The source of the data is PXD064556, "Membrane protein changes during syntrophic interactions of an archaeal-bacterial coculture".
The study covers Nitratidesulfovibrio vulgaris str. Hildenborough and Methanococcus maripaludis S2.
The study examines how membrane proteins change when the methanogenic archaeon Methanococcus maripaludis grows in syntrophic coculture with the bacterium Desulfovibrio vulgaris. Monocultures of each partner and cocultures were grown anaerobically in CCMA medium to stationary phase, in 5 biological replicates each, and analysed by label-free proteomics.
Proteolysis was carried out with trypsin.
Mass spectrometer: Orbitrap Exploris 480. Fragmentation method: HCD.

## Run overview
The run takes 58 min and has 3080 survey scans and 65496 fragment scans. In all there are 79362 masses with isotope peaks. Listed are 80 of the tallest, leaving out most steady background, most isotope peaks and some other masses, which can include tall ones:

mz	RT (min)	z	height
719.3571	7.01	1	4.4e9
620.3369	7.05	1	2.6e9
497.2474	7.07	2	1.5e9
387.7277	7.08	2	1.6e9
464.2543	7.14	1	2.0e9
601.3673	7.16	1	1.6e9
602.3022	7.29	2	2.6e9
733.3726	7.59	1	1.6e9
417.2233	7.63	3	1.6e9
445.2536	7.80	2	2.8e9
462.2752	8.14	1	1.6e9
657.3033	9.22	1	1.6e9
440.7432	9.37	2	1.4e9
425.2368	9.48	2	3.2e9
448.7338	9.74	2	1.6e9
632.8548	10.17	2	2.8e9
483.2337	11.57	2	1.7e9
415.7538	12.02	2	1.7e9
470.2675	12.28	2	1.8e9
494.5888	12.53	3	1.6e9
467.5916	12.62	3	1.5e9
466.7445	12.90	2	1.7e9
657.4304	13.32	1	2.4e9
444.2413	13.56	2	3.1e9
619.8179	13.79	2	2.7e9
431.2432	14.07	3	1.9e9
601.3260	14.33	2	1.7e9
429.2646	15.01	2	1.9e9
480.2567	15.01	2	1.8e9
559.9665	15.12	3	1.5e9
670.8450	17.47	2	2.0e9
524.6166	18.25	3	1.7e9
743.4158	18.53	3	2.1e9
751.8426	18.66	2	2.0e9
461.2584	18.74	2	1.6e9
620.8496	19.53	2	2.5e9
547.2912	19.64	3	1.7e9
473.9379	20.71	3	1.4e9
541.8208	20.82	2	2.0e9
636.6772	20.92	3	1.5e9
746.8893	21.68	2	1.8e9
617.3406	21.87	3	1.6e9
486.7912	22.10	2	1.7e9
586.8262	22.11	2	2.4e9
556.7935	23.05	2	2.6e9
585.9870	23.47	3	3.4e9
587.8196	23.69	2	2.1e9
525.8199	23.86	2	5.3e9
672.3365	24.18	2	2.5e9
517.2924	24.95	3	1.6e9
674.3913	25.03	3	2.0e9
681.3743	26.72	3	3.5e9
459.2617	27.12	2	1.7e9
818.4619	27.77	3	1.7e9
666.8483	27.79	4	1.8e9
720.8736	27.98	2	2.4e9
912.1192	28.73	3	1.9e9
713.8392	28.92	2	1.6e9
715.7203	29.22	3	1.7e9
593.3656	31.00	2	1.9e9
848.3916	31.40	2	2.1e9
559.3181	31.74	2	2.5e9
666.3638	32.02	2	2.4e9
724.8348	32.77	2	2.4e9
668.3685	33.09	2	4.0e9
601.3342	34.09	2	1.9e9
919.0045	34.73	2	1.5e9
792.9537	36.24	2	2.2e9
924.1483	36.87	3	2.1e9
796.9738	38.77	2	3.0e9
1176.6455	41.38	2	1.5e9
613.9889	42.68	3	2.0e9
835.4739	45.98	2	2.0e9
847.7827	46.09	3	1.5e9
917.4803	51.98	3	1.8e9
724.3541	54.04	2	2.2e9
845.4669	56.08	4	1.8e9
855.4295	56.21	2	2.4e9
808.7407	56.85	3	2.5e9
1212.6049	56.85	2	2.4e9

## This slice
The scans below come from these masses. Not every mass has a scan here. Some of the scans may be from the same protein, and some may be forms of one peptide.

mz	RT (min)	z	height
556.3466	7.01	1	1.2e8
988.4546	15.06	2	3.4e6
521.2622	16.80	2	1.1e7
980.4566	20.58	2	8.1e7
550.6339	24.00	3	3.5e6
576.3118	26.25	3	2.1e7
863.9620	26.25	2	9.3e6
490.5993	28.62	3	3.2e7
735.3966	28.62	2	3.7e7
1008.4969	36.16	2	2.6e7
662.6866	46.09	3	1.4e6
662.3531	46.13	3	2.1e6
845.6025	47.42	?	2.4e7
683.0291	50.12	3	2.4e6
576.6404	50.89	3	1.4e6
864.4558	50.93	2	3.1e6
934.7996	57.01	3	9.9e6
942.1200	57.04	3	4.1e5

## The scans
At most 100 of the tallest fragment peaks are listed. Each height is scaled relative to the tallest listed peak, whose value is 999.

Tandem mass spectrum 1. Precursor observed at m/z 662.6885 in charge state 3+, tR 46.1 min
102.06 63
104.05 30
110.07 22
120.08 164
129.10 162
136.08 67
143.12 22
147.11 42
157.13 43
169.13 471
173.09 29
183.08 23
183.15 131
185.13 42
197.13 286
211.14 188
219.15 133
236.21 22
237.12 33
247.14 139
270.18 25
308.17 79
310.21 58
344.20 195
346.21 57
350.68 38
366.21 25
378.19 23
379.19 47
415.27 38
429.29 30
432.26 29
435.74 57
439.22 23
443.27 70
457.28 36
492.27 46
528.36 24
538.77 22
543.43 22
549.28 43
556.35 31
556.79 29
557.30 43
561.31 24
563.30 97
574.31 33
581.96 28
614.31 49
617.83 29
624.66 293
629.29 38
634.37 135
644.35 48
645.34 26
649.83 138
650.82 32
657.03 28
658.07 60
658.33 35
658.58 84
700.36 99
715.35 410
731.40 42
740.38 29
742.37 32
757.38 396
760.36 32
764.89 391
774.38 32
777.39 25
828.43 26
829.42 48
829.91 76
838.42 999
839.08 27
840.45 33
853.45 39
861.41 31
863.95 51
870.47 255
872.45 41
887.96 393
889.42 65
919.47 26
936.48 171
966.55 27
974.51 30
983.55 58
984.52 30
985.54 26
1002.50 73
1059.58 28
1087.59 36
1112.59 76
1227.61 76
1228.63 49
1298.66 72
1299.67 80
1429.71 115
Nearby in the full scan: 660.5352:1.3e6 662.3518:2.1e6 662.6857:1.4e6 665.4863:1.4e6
Possible peptides:
#1 IPVFVMADEILGHMREK selected as M+1 (confident, 99%)
Source protein: 2-oxoglutarate synthase subunit KorA (korA, Q6M1B3)
Fragment matches: 838.42 y(14)^2, 169.13 internal PV-CO, 715.35 y(12)^2, 757.38 y(6), 887.96 y(15)^2, 764.89 y(13)^2, 624.66 y(16)^3, 197.13 internal PV, 870.47 y(7), 344.20 internal PVF, 211.14 b(2), 936.48 y(16)^2, 120.08 immonium F, 129.10 y(1)-H2O, 247.14 internal VF, 649.83 y(11)^2, 219.15 internal VF-CO, 183.15 a(2), 1429.71 y(12), 700.36 y(5), 563.30 y(4), 1299.67 y(11) iso1, 308.17 internal LGH, 1112.59 y(9), 1227.61 y(10), 829.91 y(14)-NH3^2, 1002.50 b(9), 1298.66 y(11), 443.27 internal PVFV, 102.06 immonium E, 310.21 b(3), 983.55 y(8), 346.21 internal VFV, 435.74 y(7)^2, 614.31 y(10)^2, 829.42 y(14)-H2O^2, 379.19 y(6)^2, 492.27 y(8)^2, 557.30 y(9)^2 iso1, 147.11 y(1), 853.45 y(7)-NH3, 350.68 y(5)^2, 457.28 b(4), 574.31 internal PVFVM, 556.35 b(5), 429.29 a(4), 974.51 a(9), 104.05 immonium M, 556.79 y(9)^2, 432.26 y(3), 645.34 internal PVFVMA, 777.39 b(14)^2, 528.36 a(5), 378.19 internal FVM, 110.07 immonium H

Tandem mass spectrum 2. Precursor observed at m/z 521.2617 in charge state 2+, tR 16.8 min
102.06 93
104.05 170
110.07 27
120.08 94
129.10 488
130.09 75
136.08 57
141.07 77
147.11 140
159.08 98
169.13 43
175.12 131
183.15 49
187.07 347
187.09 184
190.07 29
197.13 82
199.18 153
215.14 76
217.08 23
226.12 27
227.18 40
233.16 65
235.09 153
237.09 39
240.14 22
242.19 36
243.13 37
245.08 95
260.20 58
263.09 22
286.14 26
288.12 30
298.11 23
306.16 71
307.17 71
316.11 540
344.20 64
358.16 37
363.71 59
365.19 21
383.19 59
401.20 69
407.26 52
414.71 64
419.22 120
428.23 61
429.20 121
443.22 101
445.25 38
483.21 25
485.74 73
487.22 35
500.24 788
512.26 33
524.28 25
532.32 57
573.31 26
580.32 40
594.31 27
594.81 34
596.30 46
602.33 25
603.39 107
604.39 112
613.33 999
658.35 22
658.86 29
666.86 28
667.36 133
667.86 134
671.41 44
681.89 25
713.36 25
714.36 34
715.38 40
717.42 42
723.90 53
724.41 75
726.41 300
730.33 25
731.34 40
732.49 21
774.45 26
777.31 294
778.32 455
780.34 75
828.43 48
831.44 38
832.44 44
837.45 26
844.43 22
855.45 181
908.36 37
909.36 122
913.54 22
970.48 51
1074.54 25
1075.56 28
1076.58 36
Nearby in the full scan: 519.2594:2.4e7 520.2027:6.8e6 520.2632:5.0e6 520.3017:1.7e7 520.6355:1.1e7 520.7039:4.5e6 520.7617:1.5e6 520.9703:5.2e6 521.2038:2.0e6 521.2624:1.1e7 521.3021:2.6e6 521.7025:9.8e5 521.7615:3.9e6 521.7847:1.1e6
Possible peptides:
#1 ADEILGHMR (confident, 99%)
Source protein: 2-oxoglutarate synthase subunit KorA (korA, Q6M1B3)
Fragment matches: 613.33 y(5), 500.24 y(4), 316.11 b(3), 187.07 b(2), 726.41 y(6), 855.45 y(7), 104.05 immonium M, 199.18 internal IL-CO, 175.12 y(1), 429.20 b(4), 419.22 y(7)-H2O^2, 443.22 y(3), 159.08 a(2), 245.08 internal DE, 102.06 immonium E, 215.14 internal EI-CO, 485.74 y(8)^2, 306.16 y(2), 307.17 y(5)^2, 401.20 a(4), 428.23 y(7)^2, 363.71 y(6)^2, 970.48 y(8), 596.30 y(5)-NH3, 227.18 internal IL, 358.16 internal DEI, 243.13 internal EI, 512.26 parent-H2O^2, 288.12 a(3), 110.07 immonium H, 837.45 y(7)-H2O, 483.21 y(4)-NH3, 524.28 b(5)-H2O, 298.11 b(3)-H2O, 217.08 internal DE-CO

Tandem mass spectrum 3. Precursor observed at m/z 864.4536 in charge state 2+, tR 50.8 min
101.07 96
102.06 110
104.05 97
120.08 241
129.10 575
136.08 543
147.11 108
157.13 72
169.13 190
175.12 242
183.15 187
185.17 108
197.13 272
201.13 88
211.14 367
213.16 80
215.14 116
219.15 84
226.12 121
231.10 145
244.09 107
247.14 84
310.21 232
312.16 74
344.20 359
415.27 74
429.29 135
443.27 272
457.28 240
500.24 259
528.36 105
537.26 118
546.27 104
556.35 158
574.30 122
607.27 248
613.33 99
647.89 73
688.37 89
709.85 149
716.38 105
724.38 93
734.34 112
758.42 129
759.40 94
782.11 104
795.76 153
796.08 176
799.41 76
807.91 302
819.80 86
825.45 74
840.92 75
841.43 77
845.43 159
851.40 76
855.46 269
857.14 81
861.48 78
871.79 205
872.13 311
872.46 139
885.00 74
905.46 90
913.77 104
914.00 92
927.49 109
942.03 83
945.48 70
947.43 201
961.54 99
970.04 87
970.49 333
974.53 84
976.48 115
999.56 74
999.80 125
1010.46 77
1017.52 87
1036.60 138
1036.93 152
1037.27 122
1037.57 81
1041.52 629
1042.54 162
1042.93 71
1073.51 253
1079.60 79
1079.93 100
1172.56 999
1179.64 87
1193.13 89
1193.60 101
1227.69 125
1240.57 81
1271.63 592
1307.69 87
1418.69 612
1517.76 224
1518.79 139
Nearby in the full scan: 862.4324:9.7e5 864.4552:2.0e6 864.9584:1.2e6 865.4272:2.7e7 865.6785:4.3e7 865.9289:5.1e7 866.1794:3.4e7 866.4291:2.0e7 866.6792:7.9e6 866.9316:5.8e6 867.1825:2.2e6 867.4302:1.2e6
Relative to scan 2, the neutral mass is about 686.38 Da heavier. Recurring here: scan 2's y(1), y(4), y(5), y(7) and y(8).
Possible peptides:
#1 IPVFVMADEILGHMR (confident, 99%)
Source protein: 2-oxoglutarate synthase subunit KorA (korA, Q6M1B3)
Fragment matches: 1172.56 y(10), 1041.52 y(9), 1418.69 y(12), 1271.63 y(11), 211.14 b(2), 344.20 internal PVF, 970.49 y(8), 807.91 y(14)^2, 443.27 internal PVFV, 855.46 y(7), 500.24 y(4), 175.12 y(1), 120.08 immonium F, 457.28 b(4), 310.21 b(3), 1517.76 y(13), 183.15 a(2), 556.35 b(5), 709.85 y(12)^2, 429.29 a(4), 758.42 b(7), 102.06 immonium E, 528.36 a(5), 613.33 y(5), 104.05 immonium M, 759.40 y(13)^2
Probable second peptide in the scan: MFGRDPKDPFSEIFKVFGMGVPMEGLGGPMGK, 4+, precursor 865.42. Ions: 147.11 y(1), 546.27 y(6), 607.27 b(5), 716.38 y(8), 845.43 y(9), 1073.51 y(11)

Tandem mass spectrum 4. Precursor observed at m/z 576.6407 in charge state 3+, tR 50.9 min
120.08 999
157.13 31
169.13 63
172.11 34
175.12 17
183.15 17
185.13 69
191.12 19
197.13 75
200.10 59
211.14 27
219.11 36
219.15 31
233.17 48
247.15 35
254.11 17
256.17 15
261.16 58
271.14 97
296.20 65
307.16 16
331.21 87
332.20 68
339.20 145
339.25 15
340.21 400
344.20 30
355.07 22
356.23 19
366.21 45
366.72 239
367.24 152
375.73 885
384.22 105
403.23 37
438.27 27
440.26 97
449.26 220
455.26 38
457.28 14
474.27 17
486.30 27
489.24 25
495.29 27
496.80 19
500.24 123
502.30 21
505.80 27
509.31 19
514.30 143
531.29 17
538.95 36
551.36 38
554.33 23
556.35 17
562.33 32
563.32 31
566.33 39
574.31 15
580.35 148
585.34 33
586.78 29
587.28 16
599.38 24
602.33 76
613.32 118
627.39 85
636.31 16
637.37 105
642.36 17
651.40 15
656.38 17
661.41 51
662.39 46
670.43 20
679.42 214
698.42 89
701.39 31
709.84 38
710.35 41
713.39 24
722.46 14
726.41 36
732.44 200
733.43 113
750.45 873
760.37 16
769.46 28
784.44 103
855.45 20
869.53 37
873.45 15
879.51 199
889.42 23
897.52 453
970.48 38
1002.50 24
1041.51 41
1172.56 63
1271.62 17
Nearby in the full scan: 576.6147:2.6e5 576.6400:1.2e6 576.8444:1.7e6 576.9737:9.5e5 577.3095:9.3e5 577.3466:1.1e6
Same neutral mass as scan 3, at another charge and at about the same time. The peaks in common include scan 3's y(4), y(5), y(7), y(8), y(9), y(10), y(11) and y(12)^2.
Possible peptides:
#1 IPVFVMADEILGHMR (confident, 99%)
Source protein: 2-oxoglutarate synthase subunit KorA (korA, Q6M1B3)
Fragment matches: 120.08 immonium F, 500.24 y(4), 613.32 y(5), 1172.56 y(10), 1041.51 y(9), 710.35 y(12)^2 iso1, 709.84 y(12)^2, 970.48 y(8), 726.41 y(6), 538.95 y(14)^3, 586.78 y(10)^2, 211.14 b(2), 1002.50 b(9), 855.45 y(7), 183.15 a(2), 556.35 b(5), 175.12 y(1), 1271.62 y(11), 307.16 y(5)^2, 636.31 y(11)^2, 873.45 b(8), 457.28 b(4)

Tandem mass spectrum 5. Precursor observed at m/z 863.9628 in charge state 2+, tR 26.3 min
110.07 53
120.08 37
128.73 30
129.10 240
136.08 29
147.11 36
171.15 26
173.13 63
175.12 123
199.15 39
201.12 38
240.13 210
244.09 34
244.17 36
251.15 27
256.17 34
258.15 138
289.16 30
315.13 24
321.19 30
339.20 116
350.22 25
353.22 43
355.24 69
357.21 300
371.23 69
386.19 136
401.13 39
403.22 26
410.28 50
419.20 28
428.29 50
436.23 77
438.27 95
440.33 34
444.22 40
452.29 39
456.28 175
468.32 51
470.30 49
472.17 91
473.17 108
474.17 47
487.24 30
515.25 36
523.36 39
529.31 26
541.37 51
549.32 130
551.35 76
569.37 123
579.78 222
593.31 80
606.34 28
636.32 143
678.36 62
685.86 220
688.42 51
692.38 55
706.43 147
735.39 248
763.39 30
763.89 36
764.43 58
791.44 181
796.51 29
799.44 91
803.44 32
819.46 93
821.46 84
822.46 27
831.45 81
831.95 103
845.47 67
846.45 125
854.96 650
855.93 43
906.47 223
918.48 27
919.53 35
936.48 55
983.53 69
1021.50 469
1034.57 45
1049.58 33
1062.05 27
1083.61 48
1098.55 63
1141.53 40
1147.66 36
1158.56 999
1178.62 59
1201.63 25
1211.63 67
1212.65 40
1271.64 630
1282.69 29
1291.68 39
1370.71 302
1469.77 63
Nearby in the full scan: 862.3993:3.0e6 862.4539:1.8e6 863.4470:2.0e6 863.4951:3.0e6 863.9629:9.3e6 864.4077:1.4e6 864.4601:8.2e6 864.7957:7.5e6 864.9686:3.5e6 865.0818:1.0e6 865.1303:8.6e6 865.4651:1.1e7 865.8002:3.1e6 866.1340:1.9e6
Possible peptides:
#1 EKVVLHDDIEIFNR (confident, 99%)
Source protein: 2-oxoglutarate synthase subunit KorA (korA, Q6M1B3)
Fragment matches: 1158.56 y(9), 854.96 parent-H2O^2, 1271.64 y(10), 1021.50 y(8), 1370.71 y(11), 357.21 b(3), 735.39 y(12)^2, 906.47 y(7), 579.78 y(9)^2, 685.86 y(11)^2, 240.13 b(2)-H2O, 791.44 y(6), 456.28 b(4), 706.43 b(6), 636.32 y(10)^2, 258.15 b(2), 549.32 y(4), 175.12 y(1), 569.37 b(5), 339.20 b(3)-H2O, 438.27 b(4)-H2O, 799.44 y(13)^2, 436.23 y(3), 551.35 b(5)-H2O, 1469.77 y(12), 678.36 y(5), 1178.62 b(10), 936.48 b(8), 110.07 immonium H, 688.42 b(6)-H2O, 541.37 a(5), 428.29 a(4), 1141.53 y(9)-NH3, 199.15 internal VV, 120.08 immonium F, 440.33 internal KVVL, 803.44 b(7)-H2O, 289.16 y(2), 419.20 y(3)-NH3, 251.15 internal LH, 171.15 internal VV-CO, 350.22 internal VLH

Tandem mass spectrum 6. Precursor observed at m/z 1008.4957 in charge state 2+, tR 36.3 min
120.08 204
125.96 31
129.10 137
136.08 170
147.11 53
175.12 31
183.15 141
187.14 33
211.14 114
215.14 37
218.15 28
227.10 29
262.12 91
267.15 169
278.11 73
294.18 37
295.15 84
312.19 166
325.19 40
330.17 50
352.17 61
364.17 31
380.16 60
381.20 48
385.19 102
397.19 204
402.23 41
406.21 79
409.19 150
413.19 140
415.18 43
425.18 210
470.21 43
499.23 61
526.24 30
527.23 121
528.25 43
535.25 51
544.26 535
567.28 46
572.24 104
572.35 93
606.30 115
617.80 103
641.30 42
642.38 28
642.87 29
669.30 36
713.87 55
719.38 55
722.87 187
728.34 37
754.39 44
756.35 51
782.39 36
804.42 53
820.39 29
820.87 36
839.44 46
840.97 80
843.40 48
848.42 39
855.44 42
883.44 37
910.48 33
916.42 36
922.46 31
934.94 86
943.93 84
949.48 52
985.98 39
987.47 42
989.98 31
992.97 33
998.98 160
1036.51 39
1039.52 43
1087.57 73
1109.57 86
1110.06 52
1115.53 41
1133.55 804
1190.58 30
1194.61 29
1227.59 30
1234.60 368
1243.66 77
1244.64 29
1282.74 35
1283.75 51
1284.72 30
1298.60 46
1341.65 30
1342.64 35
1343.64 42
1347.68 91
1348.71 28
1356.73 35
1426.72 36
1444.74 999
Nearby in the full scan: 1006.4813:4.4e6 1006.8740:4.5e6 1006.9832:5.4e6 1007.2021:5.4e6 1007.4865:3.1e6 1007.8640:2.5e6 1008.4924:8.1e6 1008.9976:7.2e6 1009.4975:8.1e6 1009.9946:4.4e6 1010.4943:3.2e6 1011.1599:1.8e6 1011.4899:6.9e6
Possible peptides:
#1 FFGGYPITPSTEIAEGMAK (confident, 99%)
Source protein: 2-oxoglutarate synthase subunit KorA (korA, Q6M1B3)
Fragment matches: 1444.74 y(14), 1133.55 y(11), 544.26 a(5), 1234.60 y(12), 425.18 internal FGGY, 120.08 immonium F, 722.87 y(14)^2, 136.08 immonium Y, 267.15 a(2), 312.19 internal PIT, 409.19 b(4), 183.15 internal PI-CO, 129.10 y(1)-H2O, 606.30 y(6), 211.14 internal PI, 572.24 b(5), 617.80 y(12)^2, 262.12 internal FGG, 1347.68 y(13), 295.15 b(2), 406.21 y(4), 278.11 internal GGY, 352.17 b(3), 719.38 y(7), 713.87 y(14)-H2O^2, 147.11 y(1), 804.42 y(15)^2, 949.48 y(9), 535.25 y(5), 381.20 a(4), 567.28 y(11)^2, 415.18 internal PSTE, 855.44 a(8), 1115.53 y(11)-H2O, 1036.51 y(10), 848.42 y(8), 883.44 b(8), 215.14 internal IT, 294.18 internal PIT-H2O, 1426.72 y(14)-H2O, 669.30 b(6), 782.39 b(7), 187.14 internal IT-CO, 218.15 y(2)

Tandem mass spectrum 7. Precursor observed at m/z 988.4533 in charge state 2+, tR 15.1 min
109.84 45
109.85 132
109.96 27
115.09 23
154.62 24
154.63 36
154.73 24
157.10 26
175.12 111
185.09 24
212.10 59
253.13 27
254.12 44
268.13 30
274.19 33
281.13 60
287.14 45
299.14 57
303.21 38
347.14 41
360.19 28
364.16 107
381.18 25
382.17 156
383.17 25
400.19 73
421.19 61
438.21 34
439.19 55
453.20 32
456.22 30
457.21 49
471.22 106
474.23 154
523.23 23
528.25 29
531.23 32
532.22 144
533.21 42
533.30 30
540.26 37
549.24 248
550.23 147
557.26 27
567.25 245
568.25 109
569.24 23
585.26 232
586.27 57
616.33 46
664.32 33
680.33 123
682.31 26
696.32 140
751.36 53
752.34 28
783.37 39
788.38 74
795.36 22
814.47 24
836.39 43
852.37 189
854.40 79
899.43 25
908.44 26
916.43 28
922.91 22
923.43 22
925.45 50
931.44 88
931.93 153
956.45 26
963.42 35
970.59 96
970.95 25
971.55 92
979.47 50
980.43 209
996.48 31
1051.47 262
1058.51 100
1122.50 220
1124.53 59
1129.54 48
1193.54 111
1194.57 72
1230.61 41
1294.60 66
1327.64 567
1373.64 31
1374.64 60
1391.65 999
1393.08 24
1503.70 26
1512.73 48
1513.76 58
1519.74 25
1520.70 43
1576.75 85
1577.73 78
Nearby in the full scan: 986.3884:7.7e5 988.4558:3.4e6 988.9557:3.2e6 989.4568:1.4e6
Possible peptides:
#1 GGPSTGQPTAAAQGDMM(ox)QVR (possible, 55%)
#2 GGPSTGQPTAAAQGDM(ox)MQVR (possible, 40%)
These differ only in where the modification sits.
Source protein: 2-oxoglutarate synthase subunit KorA (korA, Q6M1B3)
Fragment matches for the leading candidate: 1391.65 y(13), 1327.64 y(13)-CH4SO, 1051.47 y(9), 567.25 b(7)-H2O, 585.26 b(7), 1122.50 y(10), 980.43 y(8), 852.37 y(7), 382.17 b(5)-H2O, 696.32 y(13)^2, 680.33 y(5), 175.12 y(1), 1193.54 y(11), 471.22 internal PSTGQ, 1058.51 y(10)-CH4SO, 931.44 y(18)^2, 1576.75 y(15), 854.40 b(10), 400.19 b(5), 1294.60 y(12), 1374.64 y(13)-NH3, 281.13 b(4)-H2O, 212.10 b(3), 1124.53 b(13), 299.14 b(4), 439.19 b(6)-H2O, 751.36 y(14)-H2O^2, 925.45 b(11), 457.21 b(6), 1129.54 y(11)-CH4SO, 1512.73 y(15)-CH4SO, 616.33 y(5)-CH4SO, 287.14 internal TGQ, 836.39 b(10)-H2O, 783.37 b(9), 664.32 y(13)-CH4SO^2, 274.19 y(2), 1373.64 y(13)-H2O, 996.48 b(12), 682.31 b(8), 157.10 internal PS-CO, 899.43 y(18)-CH4SO^2, 185.09 internal PS, 922.91 y(18)-NH3^2, 795.36 y(6)

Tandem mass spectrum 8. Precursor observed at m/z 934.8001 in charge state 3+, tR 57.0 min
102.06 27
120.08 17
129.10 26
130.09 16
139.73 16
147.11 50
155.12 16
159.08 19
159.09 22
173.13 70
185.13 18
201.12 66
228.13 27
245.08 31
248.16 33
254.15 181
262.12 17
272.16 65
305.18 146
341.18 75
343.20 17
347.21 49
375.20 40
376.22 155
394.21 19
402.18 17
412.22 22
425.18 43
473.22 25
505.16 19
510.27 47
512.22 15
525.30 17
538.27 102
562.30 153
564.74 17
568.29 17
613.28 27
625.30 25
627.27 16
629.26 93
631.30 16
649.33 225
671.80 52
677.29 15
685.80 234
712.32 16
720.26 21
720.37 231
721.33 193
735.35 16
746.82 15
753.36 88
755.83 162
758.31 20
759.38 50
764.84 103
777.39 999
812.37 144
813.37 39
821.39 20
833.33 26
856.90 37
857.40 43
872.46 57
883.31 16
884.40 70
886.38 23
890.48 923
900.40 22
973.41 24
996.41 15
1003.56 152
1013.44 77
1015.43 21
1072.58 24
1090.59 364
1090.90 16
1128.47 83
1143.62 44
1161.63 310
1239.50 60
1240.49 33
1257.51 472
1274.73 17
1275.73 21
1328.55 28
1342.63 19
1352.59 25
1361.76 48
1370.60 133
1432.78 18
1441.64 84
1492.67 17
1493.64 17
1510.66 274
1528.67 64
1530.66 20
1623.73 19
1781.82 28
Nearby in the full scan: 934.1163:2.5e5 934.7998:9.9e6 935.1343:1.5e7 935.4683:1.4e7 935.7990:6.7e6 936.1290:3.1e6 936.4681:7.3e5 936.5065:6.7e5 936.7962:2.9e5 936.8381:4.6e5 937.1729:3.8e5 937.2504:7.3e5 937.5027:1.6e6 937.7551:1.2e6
Possible peptides:
#1 IGGFYSQMEDEIASIASIIGASWAGTK (confident, 99%)
Source protein: 2-oxoglutarate synthase subunit KorA (korA, Q6M1B3)
Fragment matches: 777.39 y(8), 890.48 y(9), 1257.51 b(11), 1090.59 y(11), 1161.63 y(12), 1510.66 b(14)-H2O, 720.37 y(7), 649.33 y(6), 254.15 internal IAS-H2O, 376.22 y(4), 562.30 y(5), 1003.56 y(10), 305.18 y(3), 1370.60 b(12), 538.27 b(5), 753.36 b(7), 1441.64 b(13), 1128.47 b(10), 1013.44 b(9), 173.13 internal SI-CO, 884.40 b(8), 201.12 internal SI, 272.16 internal IAS, 1528.67 b(14), 1239.50 b(11)-H2O, 872.46 y(9)-H2O, 147.11 y(1), 759.38 y(8)-H2O, 347.21 a(4), 510.27 a(5), 1143.62 y(12)-H2O, 425.18 internal GGFY, 375.20 b(4), 1240.49 b(11)-NH3, 248.16 y(2), 245.08 internal ED, 1781.82 b(17)-H2O, 228.13 b(3), 102.06 immonium E, 129.10 y(1)-H2O, 1352.59 b(12)-H2O, 625.30 b(6), 1072.58 y(11)-H2O, 159.09 immonium W, 159.08 internal AS, 505.16 internal MEDE, 1623.73 b(15)-H2O, 185.13 internal IA, 1432.78 y(15), 402.18 internal GASW, 262.12 internal GGF, 120.08 immonium F, 343.20 internal ASIA, 130.09 y(1)-NH3, 735.35 b(7)-H2O, 996.41 b(9)-NH3

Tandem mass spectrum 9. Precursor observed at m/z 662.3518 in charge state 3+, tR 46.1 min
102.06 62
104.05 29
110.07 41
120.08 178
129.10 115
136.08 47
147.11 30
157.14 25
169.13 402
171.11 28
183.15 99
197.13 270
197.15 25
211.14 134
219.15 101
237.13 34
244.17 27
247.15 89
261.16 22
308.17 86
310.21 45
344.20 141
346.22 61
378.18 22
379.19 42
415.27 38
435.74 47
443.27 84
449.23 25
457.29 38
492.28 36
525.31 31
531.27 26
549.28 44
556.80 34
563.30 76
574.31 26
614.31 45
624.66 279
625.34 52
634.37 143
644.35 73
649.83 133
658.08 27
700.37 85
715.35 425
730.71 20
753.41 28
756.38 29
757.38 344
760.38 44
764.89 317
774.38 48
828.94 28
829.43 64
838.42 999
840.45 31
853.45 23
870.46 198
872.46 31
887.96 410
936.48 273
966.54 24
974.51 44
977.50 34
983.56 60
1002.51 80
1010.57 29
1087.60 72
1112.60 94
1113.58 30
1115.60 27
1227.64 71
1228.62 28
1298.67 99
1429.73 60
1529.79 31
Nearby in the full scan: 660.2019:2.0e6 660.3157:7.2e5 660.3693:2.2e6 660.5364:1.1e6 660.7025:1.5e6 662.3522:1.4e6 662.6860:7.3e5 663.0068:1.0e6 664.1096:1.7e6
Relative to scan 4, this peptide measures about 257.13 Da heavier. Shared peaks include scan 4's b(2), b(4) and b(9). Moved by the same mass, divided by the ion's charge: that scan's y(4) to 757.38 (y(6) here), y(5) to 870.46 (y(7) here), y(5)^2 to 435.74 (y(7)^2 here), y(6) to 983.56 (y(8) here), y(7) to 1112.60 (y(9) here).
Possible peptides:
#1 IPVFVMADEILGHMREK (confident, 99%)
Source protein: 2-oxoglutarate synthase subunit KorA (korA, Q6M1B3)
Fragment matches: 838.42 y(14)^2, 715.35 y(12)^2, 887.96 y(15)^2, 169.13 internal PV-CO, 757.38 y(6), 764.89 y(13)^2, 624.66 y(16)^3, 936.48 y(16)^2, 197.13 internal PV, 870.46 y(7), 120.08 immonium F, 344.20 internal PVF, 211.14 b(2), 649.83 y(11)^2, 129.10 y(1)-H2O, 219.15 internal VF-CO, 1298.67 y(11), 183.15 a(2), 1112.60 y(9), 247.15 internal VF, 308.17 internal LGH, 700.37 y(5), 443.27 internal PVFV, 1002.51 b(9), 563.30 y(4), 1227.64 y(10), 829.43 y(14)-H2O^2, 102.06 immonium E, 346.22 internal VFV, 1429.73 y(12), 983.56 y(8), 435.74 y(7)^2, 614.31 y(10)^2, 310.21 b(3), 974.51 a(9), 379.19 y(6)^2, 110.07 immonium H, 457.29 b(4), 492.28 y(8)^2, 556.80 y(9)^2, 147.11 y(1), 104.05 immonium M, 756.38 y(13)-NH3^2, 171.11 internal LG, 1115.60 b(10), 574.31 internal PVFVM, 449.23 internal FVMA, 966.54 y(8)-NH3, 853.45 y(7)-NH3

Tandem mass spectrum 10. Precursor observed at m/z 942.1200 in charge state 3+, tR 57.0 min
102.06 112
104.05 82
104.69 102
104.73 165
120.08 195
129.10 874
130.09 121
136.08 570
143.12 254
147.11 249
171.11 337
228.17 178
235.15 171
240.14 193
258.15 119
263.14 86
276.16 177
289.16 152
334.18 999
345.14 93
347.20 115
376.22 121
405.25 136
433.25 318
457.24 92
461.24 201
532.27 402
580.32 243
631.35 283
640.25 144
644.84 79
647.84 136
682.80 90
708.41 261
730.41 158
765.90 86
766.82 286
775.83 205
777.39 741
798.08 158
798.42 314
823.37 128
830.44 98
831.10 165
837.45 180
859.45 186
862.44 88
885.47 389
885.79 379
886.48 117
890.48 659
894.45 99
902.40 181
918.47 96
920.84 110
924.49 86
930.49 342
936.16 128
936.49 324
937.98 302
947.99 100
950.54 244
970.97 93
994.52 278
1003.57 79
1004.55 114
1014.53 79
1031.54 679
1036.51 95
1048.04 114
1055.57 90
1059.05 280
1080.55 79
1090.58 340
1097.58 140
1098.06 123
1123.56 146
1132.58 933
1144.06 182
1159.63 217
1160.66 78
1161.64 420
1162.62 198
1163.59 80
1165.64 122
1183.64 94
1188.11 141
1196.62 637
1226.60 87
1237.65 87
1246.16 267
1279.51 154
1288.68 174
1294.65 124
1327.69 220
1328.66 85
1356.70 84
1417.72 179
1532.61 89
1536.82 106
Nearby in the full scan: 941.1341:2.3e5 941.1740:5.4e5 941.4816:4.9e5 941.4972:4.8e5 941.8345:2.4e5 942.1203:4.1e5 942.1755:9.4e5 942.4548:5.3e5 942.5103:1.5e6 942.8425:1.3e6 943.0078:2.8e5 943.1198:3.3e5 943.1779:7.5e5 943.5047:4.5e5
Possible peptides:
#1 IGGFYSQMEDEIASIASIIGASWAGTK + a sodium ion in place of a proton (+21.982 Da) (site open) (possible, 40%)
Source protein: 2-oxoglutarate synthase subunit KorA (korA, Q6M1B3), if the peptide is right
Fragment matches: 129.10 y(1)-H2O, 777.39 y(8), 890.48 y(9), 136.08 immonium Y, 1161.64 y(12), 1090.58 y(11), 171.11 b(2), 143.12 a(2), 147.11 y(1), 120.08 immonium F, 1144.06 y(22)^2, 1279.51 b(11), 376.22 y(4), 130.09 y(1)-NH3, 886.48 y(18)-H2O^2, 102.06 immonium E, 1036.51 y(20)^2, 970.97 y(19)^2, 1532.61 b(14)-H2O, 104.05 immonium M, 1003.57 y(10)

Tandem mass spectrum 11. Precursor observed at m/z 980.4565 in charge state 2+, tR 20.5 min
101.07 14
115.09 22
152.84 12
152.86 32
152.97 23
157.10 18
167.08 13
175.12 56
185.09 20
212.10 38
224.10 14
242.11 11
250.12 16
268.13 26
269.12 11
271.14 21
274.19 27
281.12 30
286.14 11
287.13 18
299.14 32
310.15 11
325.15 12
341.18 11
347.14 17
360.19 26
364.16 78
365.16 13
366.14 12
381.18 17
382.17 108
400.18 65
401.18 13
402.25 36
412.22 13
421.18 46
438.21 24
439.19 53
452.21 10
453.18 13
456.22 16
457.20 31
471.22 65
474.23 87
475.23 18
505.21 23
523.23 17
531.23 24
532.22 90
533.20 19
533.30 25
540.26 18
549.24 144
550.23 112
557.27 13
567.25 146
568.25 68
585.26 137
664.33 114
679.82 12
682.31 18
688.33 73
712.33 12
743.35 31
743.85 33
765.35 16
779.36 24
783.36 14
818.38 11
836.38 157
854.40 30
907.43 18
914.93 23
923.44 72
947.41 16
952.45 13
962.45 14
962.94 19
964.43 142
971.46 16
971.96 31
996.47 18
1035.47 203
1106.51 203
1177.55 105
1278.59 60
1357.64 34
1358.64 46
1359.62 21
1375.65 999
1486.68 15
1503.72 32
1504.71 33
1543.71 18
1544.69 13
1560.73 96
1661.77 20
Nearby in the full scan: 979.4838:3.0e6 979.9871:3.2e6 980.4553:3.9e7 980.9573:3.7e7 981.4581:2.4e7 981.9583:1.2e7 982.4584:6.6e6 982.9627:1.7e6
Possible peptides:
#1 GGPSTGQPTAAAQGDMMQVR (confident, 99%)
Source protein: 2-oxoglutarate synthase subunit KorA (korA, Q6M1B3)
Fragment matches: 1375.65 y(13), 1035.47 y(9), 1106.51 y(10), 836.38 y(7), 567.25 b(7)-H2O, 964.43 y(8), 585.26 b(7), 664.33 y(5), 382.17 b(5)-H2O, 1177.55 y(11), 1560.73 y(15), 688.33 y(13)^2, 923.44 y(18)^2, 471.22 internal PSTGQ, 400.18 b(5), 1278.59 y(12), 175.12 y(1), 439.19 b(6)-H2O, 1358.64 y(13)-H2O iso1, 212.10 b(3), 402.25 y(3), 1357.64 y(13)-H2O, 1504.71 y(14) iso1, 743.85 y(14)-H2O^2 iso1, 299.14 b(4), 1503.72 y(14), 743.35 y(14)-H2O^2, 457.20 b(6), 971.96 parent-H2O^2 iso1, 854.40 b(10), 281.12 b(4)-H2O, 274.19 y(2), 268.13 internal PST-H2O, 779.36 y(6), 914.93 y(18)-NH3^2, 271.14 a(4), 1661.77 y(16), 185.09 internal PS, 1543.71 y(15)-NH3, 157.10 internal PS-CO, 996.47 b(12), 287.13 internal TGQ, 682.31 b(8), 907.43 b(11)-H2O, 971.46 parent-H2O^2, 947.41 y(8)-NH3, 765.35 b(9)-H2O, 1486.68 y(14)-NH3, 224.10 internal GPS-H2O, 101.07 immonium Q, 783.36 b(9), 412.22 internal PTAAA, 557.27 a(7), 167.08 internal PS-H2O, 679.82 y(13)-NH3^2, 341.18 internal PTAA, 286.14 internal PST, 242.11 internal GPS, 269.12 internal TGQ-H2O

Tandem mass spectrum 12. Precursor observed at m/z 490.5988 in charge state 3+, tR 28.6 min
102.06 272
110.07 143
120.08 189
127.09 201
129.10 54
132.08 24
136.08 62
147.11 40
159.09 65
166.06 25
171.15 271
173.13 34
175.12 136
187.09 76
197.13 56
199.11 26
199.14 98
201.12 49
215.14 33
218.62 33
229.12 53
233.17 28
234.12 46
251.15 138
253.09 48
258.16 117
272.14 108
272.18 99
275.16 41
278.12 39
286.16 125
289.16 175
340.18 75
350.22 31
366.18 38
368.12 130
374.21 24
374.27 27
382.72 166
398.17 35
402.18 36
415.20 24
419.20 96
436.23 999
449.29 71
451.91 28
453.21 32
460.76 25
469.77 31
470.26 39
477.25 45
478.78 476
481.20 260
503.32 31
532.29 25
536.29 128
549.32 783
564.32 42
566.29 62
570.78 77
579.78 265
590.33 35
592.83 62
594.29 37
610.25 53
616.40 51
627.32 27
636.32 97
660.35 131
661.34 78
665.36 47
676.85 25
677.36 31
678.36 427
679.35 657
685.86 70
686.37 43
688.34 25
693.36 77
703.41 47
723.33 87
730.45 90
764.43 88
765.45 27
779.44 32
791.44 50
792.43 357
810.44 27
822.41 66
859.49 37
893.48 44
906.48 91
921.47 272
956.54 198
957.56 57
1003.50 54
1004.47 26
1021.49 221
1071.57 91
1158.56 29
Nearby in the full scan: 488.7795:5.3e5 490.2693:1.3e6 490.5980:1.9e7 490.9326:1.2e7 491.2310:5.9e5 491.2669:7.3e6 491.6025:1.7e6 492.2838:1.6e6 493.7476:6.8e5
Compared with scan 5, this peptide measures about 257.14 Da lighter. The peaks in common include that scan's y(5), y(6), y(7), y(8), y(9), y(9)^2, y(10)^2 and y(11)^2. Moved by the same mass: that scan's b(4) to 199.14 (b(2) here), b(6) to 449.29 (b(4) here), b(8) to 679.35 (b(6) here), b(10) to 921.47 (b(8) here).
Possible peptides:
#1 VVLHDDIEIFNR (confident, 99%)
Source protein: 2-oxoglutarate synthase subunit KorA (korA, Q6M1B3)
Fragment matches: 436.23 y(3), 549.32 y(4), 679.35 b(6), 678.36 y(5), 792.43 b(7), 921.47 b(8), 102.06 immonium E, 171.15 a(2), 579.78 y(9)^2, 481.20 internal LHDD, 1021.49 y(8), 120.08 immonium F, 289.16 y(2), 110.07 immonium H, 251.15 internal LH, 175.12 y(1), 660.35 y(5)-H2O, 368.12 internal HDD, 272.14 y(2)-NH3, 199.14 b(2), 636.32 y(10)^2, 419.20 y(3)-NH3, 906.48 y(7), 764.43 a(7), 570.78 y(9)-H2O^2, 340.18 b(6)^2, 449.29 b(4), 685.86 y(11)^2, 1003.50 y(8)-H2O, 229.12 internal DI, 791.44 y(6), 201.12 internal DI-CO, 253.09 internal HD, 893.48 a(8), 564.32 b(5), 275.16 y(4)^2, 366.18 internal LHD, 218.62 y(3)^2, 350.22 internal VLH, 1158.56 y(9), 627.32 y(10)-H2O^2, 1004.47 y(8)-NH3, 676.85 y(11)-H2O^2, 532.29 y(4)-NH3
Probable second peptide in the scan: VWIDPENLEKVK, 3+, precursor 490.61. Ions: 147.11 y(1), 286.16 b(2), 503.32 y(4), 730.45 y(6), 859.49 y(7), 956.54 y(8), 1071.57 y(9)

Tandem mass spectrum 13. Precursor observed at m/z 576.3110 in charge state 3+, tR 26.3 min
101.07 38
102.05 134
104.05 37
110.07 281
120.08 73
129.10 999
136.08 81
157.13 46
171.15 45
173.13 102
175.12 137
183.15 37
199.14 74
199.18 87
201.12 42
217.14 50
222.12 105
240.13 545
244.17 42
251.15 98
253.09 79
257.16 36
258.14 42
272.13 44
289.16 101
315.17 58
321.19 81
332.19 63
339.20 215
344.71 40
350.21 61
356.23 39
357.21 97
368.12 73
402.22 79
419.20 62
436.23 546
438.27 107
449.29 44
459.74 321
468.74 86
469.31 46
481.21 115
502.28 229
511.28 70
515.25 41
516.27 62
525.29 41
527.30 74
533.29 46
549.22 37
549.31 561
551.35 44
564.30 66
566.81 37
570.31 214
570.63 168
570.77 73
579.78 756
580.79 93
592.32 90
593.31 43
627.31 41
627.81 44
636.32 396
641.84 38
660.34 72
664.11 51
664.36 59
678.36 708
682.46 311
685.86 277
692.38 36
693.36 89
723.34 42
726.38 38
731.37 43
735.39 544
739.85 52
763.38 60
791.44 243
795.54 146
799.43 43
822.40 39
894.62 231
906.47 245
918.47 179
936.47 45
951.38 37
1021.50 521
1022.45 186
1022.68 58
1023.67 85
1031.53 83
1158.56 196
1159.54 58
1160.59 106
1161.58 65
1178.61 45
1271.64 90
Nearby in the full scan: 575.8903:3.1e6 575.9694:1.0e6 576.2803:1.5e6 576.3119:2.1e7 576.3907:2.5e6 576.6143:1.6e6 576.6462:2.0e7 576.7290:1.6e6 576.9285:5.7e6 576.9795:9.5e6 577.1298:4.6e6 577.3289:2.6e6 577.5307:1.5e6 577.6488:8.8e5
The same neutral mass as scan 5, in a different charge state and at about the same time. The peaks in common include scan 5's y(8), y(9), y(9)^2, y(10), y(10)^2, y(11)^2, y(12)^2 and y(13)^2.
Possible peptides:
#1 EKVVLHDDIEIFNR (confident, 99%)
Source protein: 2-oxoglutarate synthase subunit KorA (korA, Q6M1B3)
Fragment matches: 579.78 y(9)^2, 678.36 y(5), 549.31 y(4), 436.23 y(3), 240.13 b(2)-H2O, 735.39 y(12)^2, 1021.50 y(8), 636.32 y(10)^2, 459.74 b(8)-H2O^2, 110.07 immonium H, 685.86 y(11)^2, 906.47 y(7), 791.44 y(6), 339.20 b(3)-H2O, 570.31 parent-H2O^3, 1158.56 y(9), 918.47 b(8)-H2O, 570.63 parent-NH3^3, 175.12 y(1), 102.05 a(1), 481.21 internal LHDD, 438.27 b(4)-H2O, 1160.59 b(10)-H2O, 289.16 y(2), 251.15 internal LH, 357.21 b(3), 1271.64 y(10), 468.74 b(8)^2, 253.09 internal HD, 402.22 b(7)-H2O^2, 199.14 internal VV, 368.12 internal HDD, 120.08 immonium F, 660.34 y(5)-H2O, 1161.58 b(10)-NH3, 419.20 y(3)-NH3, 533.29 y(13)^3, 171.15 internal VV-CO, 1178.61 b(10), 449.29 internal VVLH, 272.13 y(2)-NH3, 551.35 b(5)-H2O, 627.81 y(10)-NH3^2, 799.43 y(13)^2, 258.14 b(2), 525.29 b(9)^2, 344.71 b(6)-H2O^2, 726.38 y(12)-H2O^2
Probable second peptide in the scan: KQVLPAIIIR, 2+, precursor 575.89. Ions: 257.16 b(2), 356.23 b(3), 469.31 b(4), 682.46 y(6), 795.54 y(7), 894.62 y(8), 1022.68 y(9)

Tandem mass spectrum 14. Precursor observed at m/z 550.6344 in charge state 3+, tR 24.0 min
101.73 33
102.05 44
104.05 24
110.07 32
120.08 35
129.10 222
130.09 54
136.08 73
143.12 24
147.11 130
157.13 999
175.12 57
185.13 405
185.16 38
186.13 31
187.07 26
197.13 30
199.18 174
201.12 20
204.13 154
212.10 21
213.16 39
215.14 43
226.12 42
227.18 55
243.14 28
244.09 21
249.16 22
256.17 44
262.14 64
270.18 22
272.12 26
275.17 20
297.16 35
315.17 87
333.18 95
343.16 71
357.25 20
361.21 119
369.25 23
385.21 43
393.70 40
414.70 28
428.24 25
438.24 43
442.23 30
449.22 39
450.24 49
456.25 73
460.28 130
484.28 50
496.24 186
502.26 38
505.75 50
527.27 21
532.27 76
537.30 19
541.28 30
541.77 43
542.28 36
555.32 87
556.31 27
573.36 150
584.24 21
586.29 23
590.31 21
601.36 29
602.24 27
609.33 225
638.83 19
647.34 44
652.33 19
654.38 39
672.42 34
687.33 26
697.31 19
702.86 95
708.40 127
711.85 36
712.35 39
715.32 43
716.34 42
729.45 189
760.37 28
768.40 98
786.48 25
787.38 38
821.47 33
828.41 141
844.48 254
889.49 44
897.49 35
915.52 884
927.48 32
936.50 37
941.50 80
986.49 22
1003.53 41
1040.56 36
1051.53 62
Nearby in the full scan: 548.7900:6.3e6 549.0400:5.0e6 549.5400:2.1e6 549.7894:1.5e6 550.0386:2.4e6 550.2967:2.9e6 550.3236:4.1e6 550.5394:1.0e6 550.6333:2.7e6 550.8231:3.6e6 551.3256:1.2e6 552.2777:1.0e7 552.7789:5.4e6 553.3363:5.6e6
Possible peptides:
#1 ILENKDDIVLYEGK selected as M+1 (confident, 99%)
Source protein: 2-oxoglutarate synthase subunit KorA (korA, Q6M1B3)
Fragment matches: 609.33 y(5), 129.10 y(1)-H2O, 496.24 y(4), 199.18 a(2), 204.13 y(2), 828.41 b(7), 147.11 y(1), 708.40 y(6), 768.40 y(13)^2, 333.18 y(3), 702.86 y(12)-H2O^2, 315.17 y(3)-H2O, 941.50 b(8), 136.08 immonium Y, 1051.53 y(9), 227.18 b(2), 130.09 y(1)-NH3, 647.34 y(11)^2, 102.05 immonium E, 936.50 y(8), 1040.56 b(9), 711.85 y(12)^2, 414.70 b(7)^2, 590.31 y(10)^2, 638.83 y(11)-NH3^2

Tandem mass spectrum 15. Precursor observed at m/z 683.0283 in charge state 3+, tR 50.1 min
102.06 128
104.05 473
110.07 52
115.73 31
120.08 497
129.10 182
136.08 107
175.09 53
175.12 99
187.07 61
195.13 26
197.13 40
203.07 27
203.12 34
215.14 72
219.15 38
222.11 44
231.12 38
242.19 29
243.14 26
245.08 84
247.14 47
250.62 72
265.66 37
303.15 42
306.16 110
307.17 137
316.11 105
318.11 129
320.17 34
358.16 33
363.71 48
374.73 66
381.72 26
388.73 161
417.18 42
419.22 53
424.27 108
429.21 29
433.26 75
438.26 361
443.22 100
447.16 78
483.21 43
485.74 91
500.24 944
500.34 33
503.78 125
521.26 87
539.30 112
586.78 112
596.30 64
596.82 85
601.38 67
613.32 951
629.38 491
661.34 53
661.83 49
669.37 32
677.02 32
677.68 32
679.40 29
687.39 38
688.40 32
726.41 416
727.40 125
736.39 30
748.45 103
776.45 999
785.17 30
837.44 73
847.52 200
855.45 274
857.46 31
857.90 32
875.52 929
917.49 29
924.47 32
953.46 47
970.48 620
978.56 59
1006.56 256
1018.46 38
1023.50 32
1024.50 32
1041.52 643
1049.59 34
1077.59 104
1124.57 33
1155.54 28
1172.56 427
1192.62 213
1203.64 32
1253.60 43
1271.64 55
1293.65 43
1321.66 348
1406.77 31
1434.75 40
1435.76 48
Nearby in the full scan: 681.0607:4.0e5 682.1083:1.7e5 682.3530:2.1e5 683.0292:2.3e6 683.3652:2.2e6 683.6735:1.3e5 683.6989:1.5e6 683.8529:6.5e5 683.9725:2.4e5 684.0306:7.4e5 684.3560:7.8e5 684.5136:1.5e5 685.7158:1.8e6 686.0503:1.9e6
Relative to scan 4, the neutral mass is about 319.16 Da heavier. Shared peaks include that scan's y(5)^2, y(6), y(7), y(8), y(9), y(10), y(10)^2 and y(11). Shifted by that mass: scan 4's b(4) to 776.45 (b(6) here), b(5) to 875.52 (b(7) here), b(8) to 1192.62 (b(10) here), b(9) to 1321.66 (b(11) here).
Possible peptides:
#1 YRIPVFVMADEILGHMR (confident, 99%)
Source protein: 2-oxoglutarate synthase subunit KorA (korA, Q6M1B3)
Fragment matches: 776.45 b(6), 613.32 y(5), 500.24 y(4), 875.52 b(7), 1041.52 y(9), 970.48 y(8), 120.08 immonium F, 629.38 b(5), 104.05 immonium M, 1172.56 y(10), 726.41 y(6), 438.26 b(7)^2, 1321.66 b(11), 855.45 y(7), 1006.56 b(8), 1192.62 b(10), 847.52 a(7), 388.73 b(6)^2, 307.17 y(5)^2, 318.11 internal MAD, 102.06 immonium E, 503.78 b(8)^2, 539.30 b(9)^2, 586.78 y(10)^2, 306.16 y(2), 136.08 immonium Y, 316.11 internal ADE, 1077.59 b(9), 748.45 a(6), 443.22 y(3), 175.12 y(1), 485.74 y(8)^2, 521.26 y(9)^2, 596.82 b(10)^2, 245.08 internal DE, 447.16 internal MADE, 433.26 b(3), 837.44 y(7)-H2O, 215.14 internal EI-CO, 250.62 y(4)^2, 601.38 a(5), 596.30 y(5)-NH3, 187.07 internal AD, 978.56 a(8), 1271.64 y(11), 419.22 y(7)-H2O^2, 661.34 b(11)^2, 110.07 immonium H, 363.71 y(6)^2, 1435.76 b(12) iso1, 953.46 y(8)-NH3, 247.14 internal VF, 222.11 y(3)^2, 1253.60 y(11)-H2O, 483.21 y(4)-NH3, 417.18 internal VMAD, 303.15 b(2)-NH3, 1434.75 b(12), 197.13 internal PV, 231.12 internal VM, 219.15 internal VF-CO, 265.66 b(4)^2, 1049.59 a(9), 320.17 b(2), 203.12 internal VM-CO, 358.16 internal DEI, 1024.50 y(9)-NH3, 1023.50 y(9)-H2O, 677.02 parent-H2O^3, 1155.54 y(10)-NH3, 243.14 internal EI

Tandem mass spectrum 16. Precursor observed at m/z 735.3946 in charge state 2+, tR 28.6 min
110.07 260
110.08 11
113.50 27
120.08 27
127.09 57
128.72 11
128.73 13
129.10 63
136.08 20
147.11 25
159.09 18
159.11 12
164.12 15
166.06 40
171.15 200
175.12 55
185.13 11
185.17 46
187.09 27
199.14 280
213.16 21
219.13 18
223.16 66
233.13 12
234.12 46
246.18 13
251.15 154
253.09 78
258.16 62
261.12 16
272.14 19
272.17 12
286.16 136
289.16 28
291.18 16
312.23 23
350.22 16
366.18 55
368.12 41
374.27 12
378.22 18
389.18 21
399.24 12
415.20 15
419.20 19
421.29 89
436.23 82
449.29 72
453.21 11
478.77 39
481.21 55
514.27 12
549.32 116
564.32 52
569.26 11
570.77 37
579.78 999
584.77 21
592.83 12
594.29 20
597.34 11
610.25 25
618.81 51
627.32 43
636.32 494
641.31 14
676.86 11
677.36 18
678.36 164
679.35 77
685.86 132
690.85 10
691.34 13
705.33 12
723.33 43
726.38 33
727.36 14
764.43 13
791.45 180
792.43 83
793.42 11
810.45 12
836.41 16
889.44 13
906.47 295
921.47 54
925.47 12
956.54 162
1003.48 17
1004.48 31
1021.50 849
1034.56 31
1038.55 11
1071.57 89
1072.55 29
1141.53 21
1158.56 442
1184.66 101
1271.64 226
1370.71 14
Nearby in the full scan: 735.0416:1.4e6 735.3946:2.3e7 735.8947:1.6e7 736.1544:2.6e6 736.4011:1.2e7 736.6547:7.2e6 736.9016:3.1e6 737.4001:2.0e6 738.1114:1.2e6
The same neutral mass as scan 12, in a different charge state and at about the same time. The peaks in common include scan 12's y(5), y(6), y(7), y(8), y(9), y(9)^2, y(10)^2 and y(11)^2.
Possible peptides:
#1 VVLHDDIEIFNR (confident, 99%)
Source protein: 2-oxoglutarate synthase subunit KorA (korA, Q6M1B3)
Fragment matches: 579.78 y(9)^2, 1021.50 y(8), 636.32 y(10)^2, 1158.56 y(9), 906.47 y(7), 199.14 b(2), 110.07 immonium H, 1271.64 y(10), 171.15 a(2), 791.45 y(6), 678.36 y(5), 251.15 internal LH, 685.86 y(11)^2, 549.32 y(4), 421.29 a(4), 792.43 b(7), 436.23 y(3), 253.09 internal HD, 679.35 b(6), 449.29 b(4), 223.16 internal LH-CO, 175.12 y(1), 481.21 internal LHDD, 366.18 internal LHD, 921.47 b(8), 564.32 b(5), 185.17 internal VL-CO, 627.32 y(10)-H2O^2, 368.12 internal HDD, 570.77 y(9)-H2O^2, 726.38 parent-H2O^2, 1004.48 y(8)-NH3, 1034.56 b(9), 289.16 y(2), 120.08 immonium F, 312.23 b(3), 213.16 internal VL, 1141.53 y(9)-NH3, 272.14 y(2)-NH3, 419.20 y(3)-NH3, 1003.48 y(8)-H2O, 350.22 internal VLH, 1370.71 y(11), 764.43 a(7), 889.44 y(7)-NH3, 676.86 y(11)-H2O^2

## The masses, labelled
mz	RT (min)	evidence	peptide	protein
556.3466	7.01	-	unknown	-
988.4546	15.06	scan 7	GGPSTGQPTAAAQGDMM(ox)QVR (site uncertain)	korA
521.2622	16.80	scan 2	ADEILGHMR	korA
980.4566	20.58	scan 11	GGPSTGQPTAAAQGDMMQVR	korA
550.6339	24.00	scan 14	ILENKDDIVLYEGK selected as M+1	korA
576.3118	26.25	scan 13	EKVVLHDDIEIFNR	korA
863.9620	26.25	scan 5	EKVVLHDDIEIFNR	korA
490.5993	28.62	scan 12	VVLHDDIEIFNR	korA
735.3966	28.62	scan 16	VVLHDDIEIFNR	korA
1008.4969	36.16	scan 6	FFGGYPITPSTEIAEGMAK	korA
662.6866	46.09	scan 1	IPVFVMADEILGHMREK selected as M+1	korA
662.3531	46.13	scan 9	IPVFVMADEILGHMREK	korA
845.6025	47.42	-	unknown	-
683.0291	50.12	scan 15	YRIPVFVMADEILGHMR	korA
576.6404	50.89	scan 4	IPVFVMADEILGHMR	korA
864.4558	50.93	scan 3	IPVFVMADEILGHMR	korA
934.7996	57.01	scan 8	IGGFYSQMEDEIASIASIIGASWAGTK	korA
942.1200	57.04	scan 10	IGGFYSQMEDEIASIASIIGASWAGTK and a sodium ion in place of a proton (+21.982 Da), position not fixed by the fragments (only a guess)	korA, if the peptide is right

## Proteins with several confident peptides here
- Scans 1, 2, 3, 4, 5, 6, 7, 8, 9, 11, 12, 13, 14, 15 and 16: 10 peptides of 2-oxoglutarate synthase subunit KorA (korA, Q6M1B3). These scans cover residues 24-42, 47-73, 108-127, 161-191 and 252-265 of its 363 residues. Scan 10 may belong here too.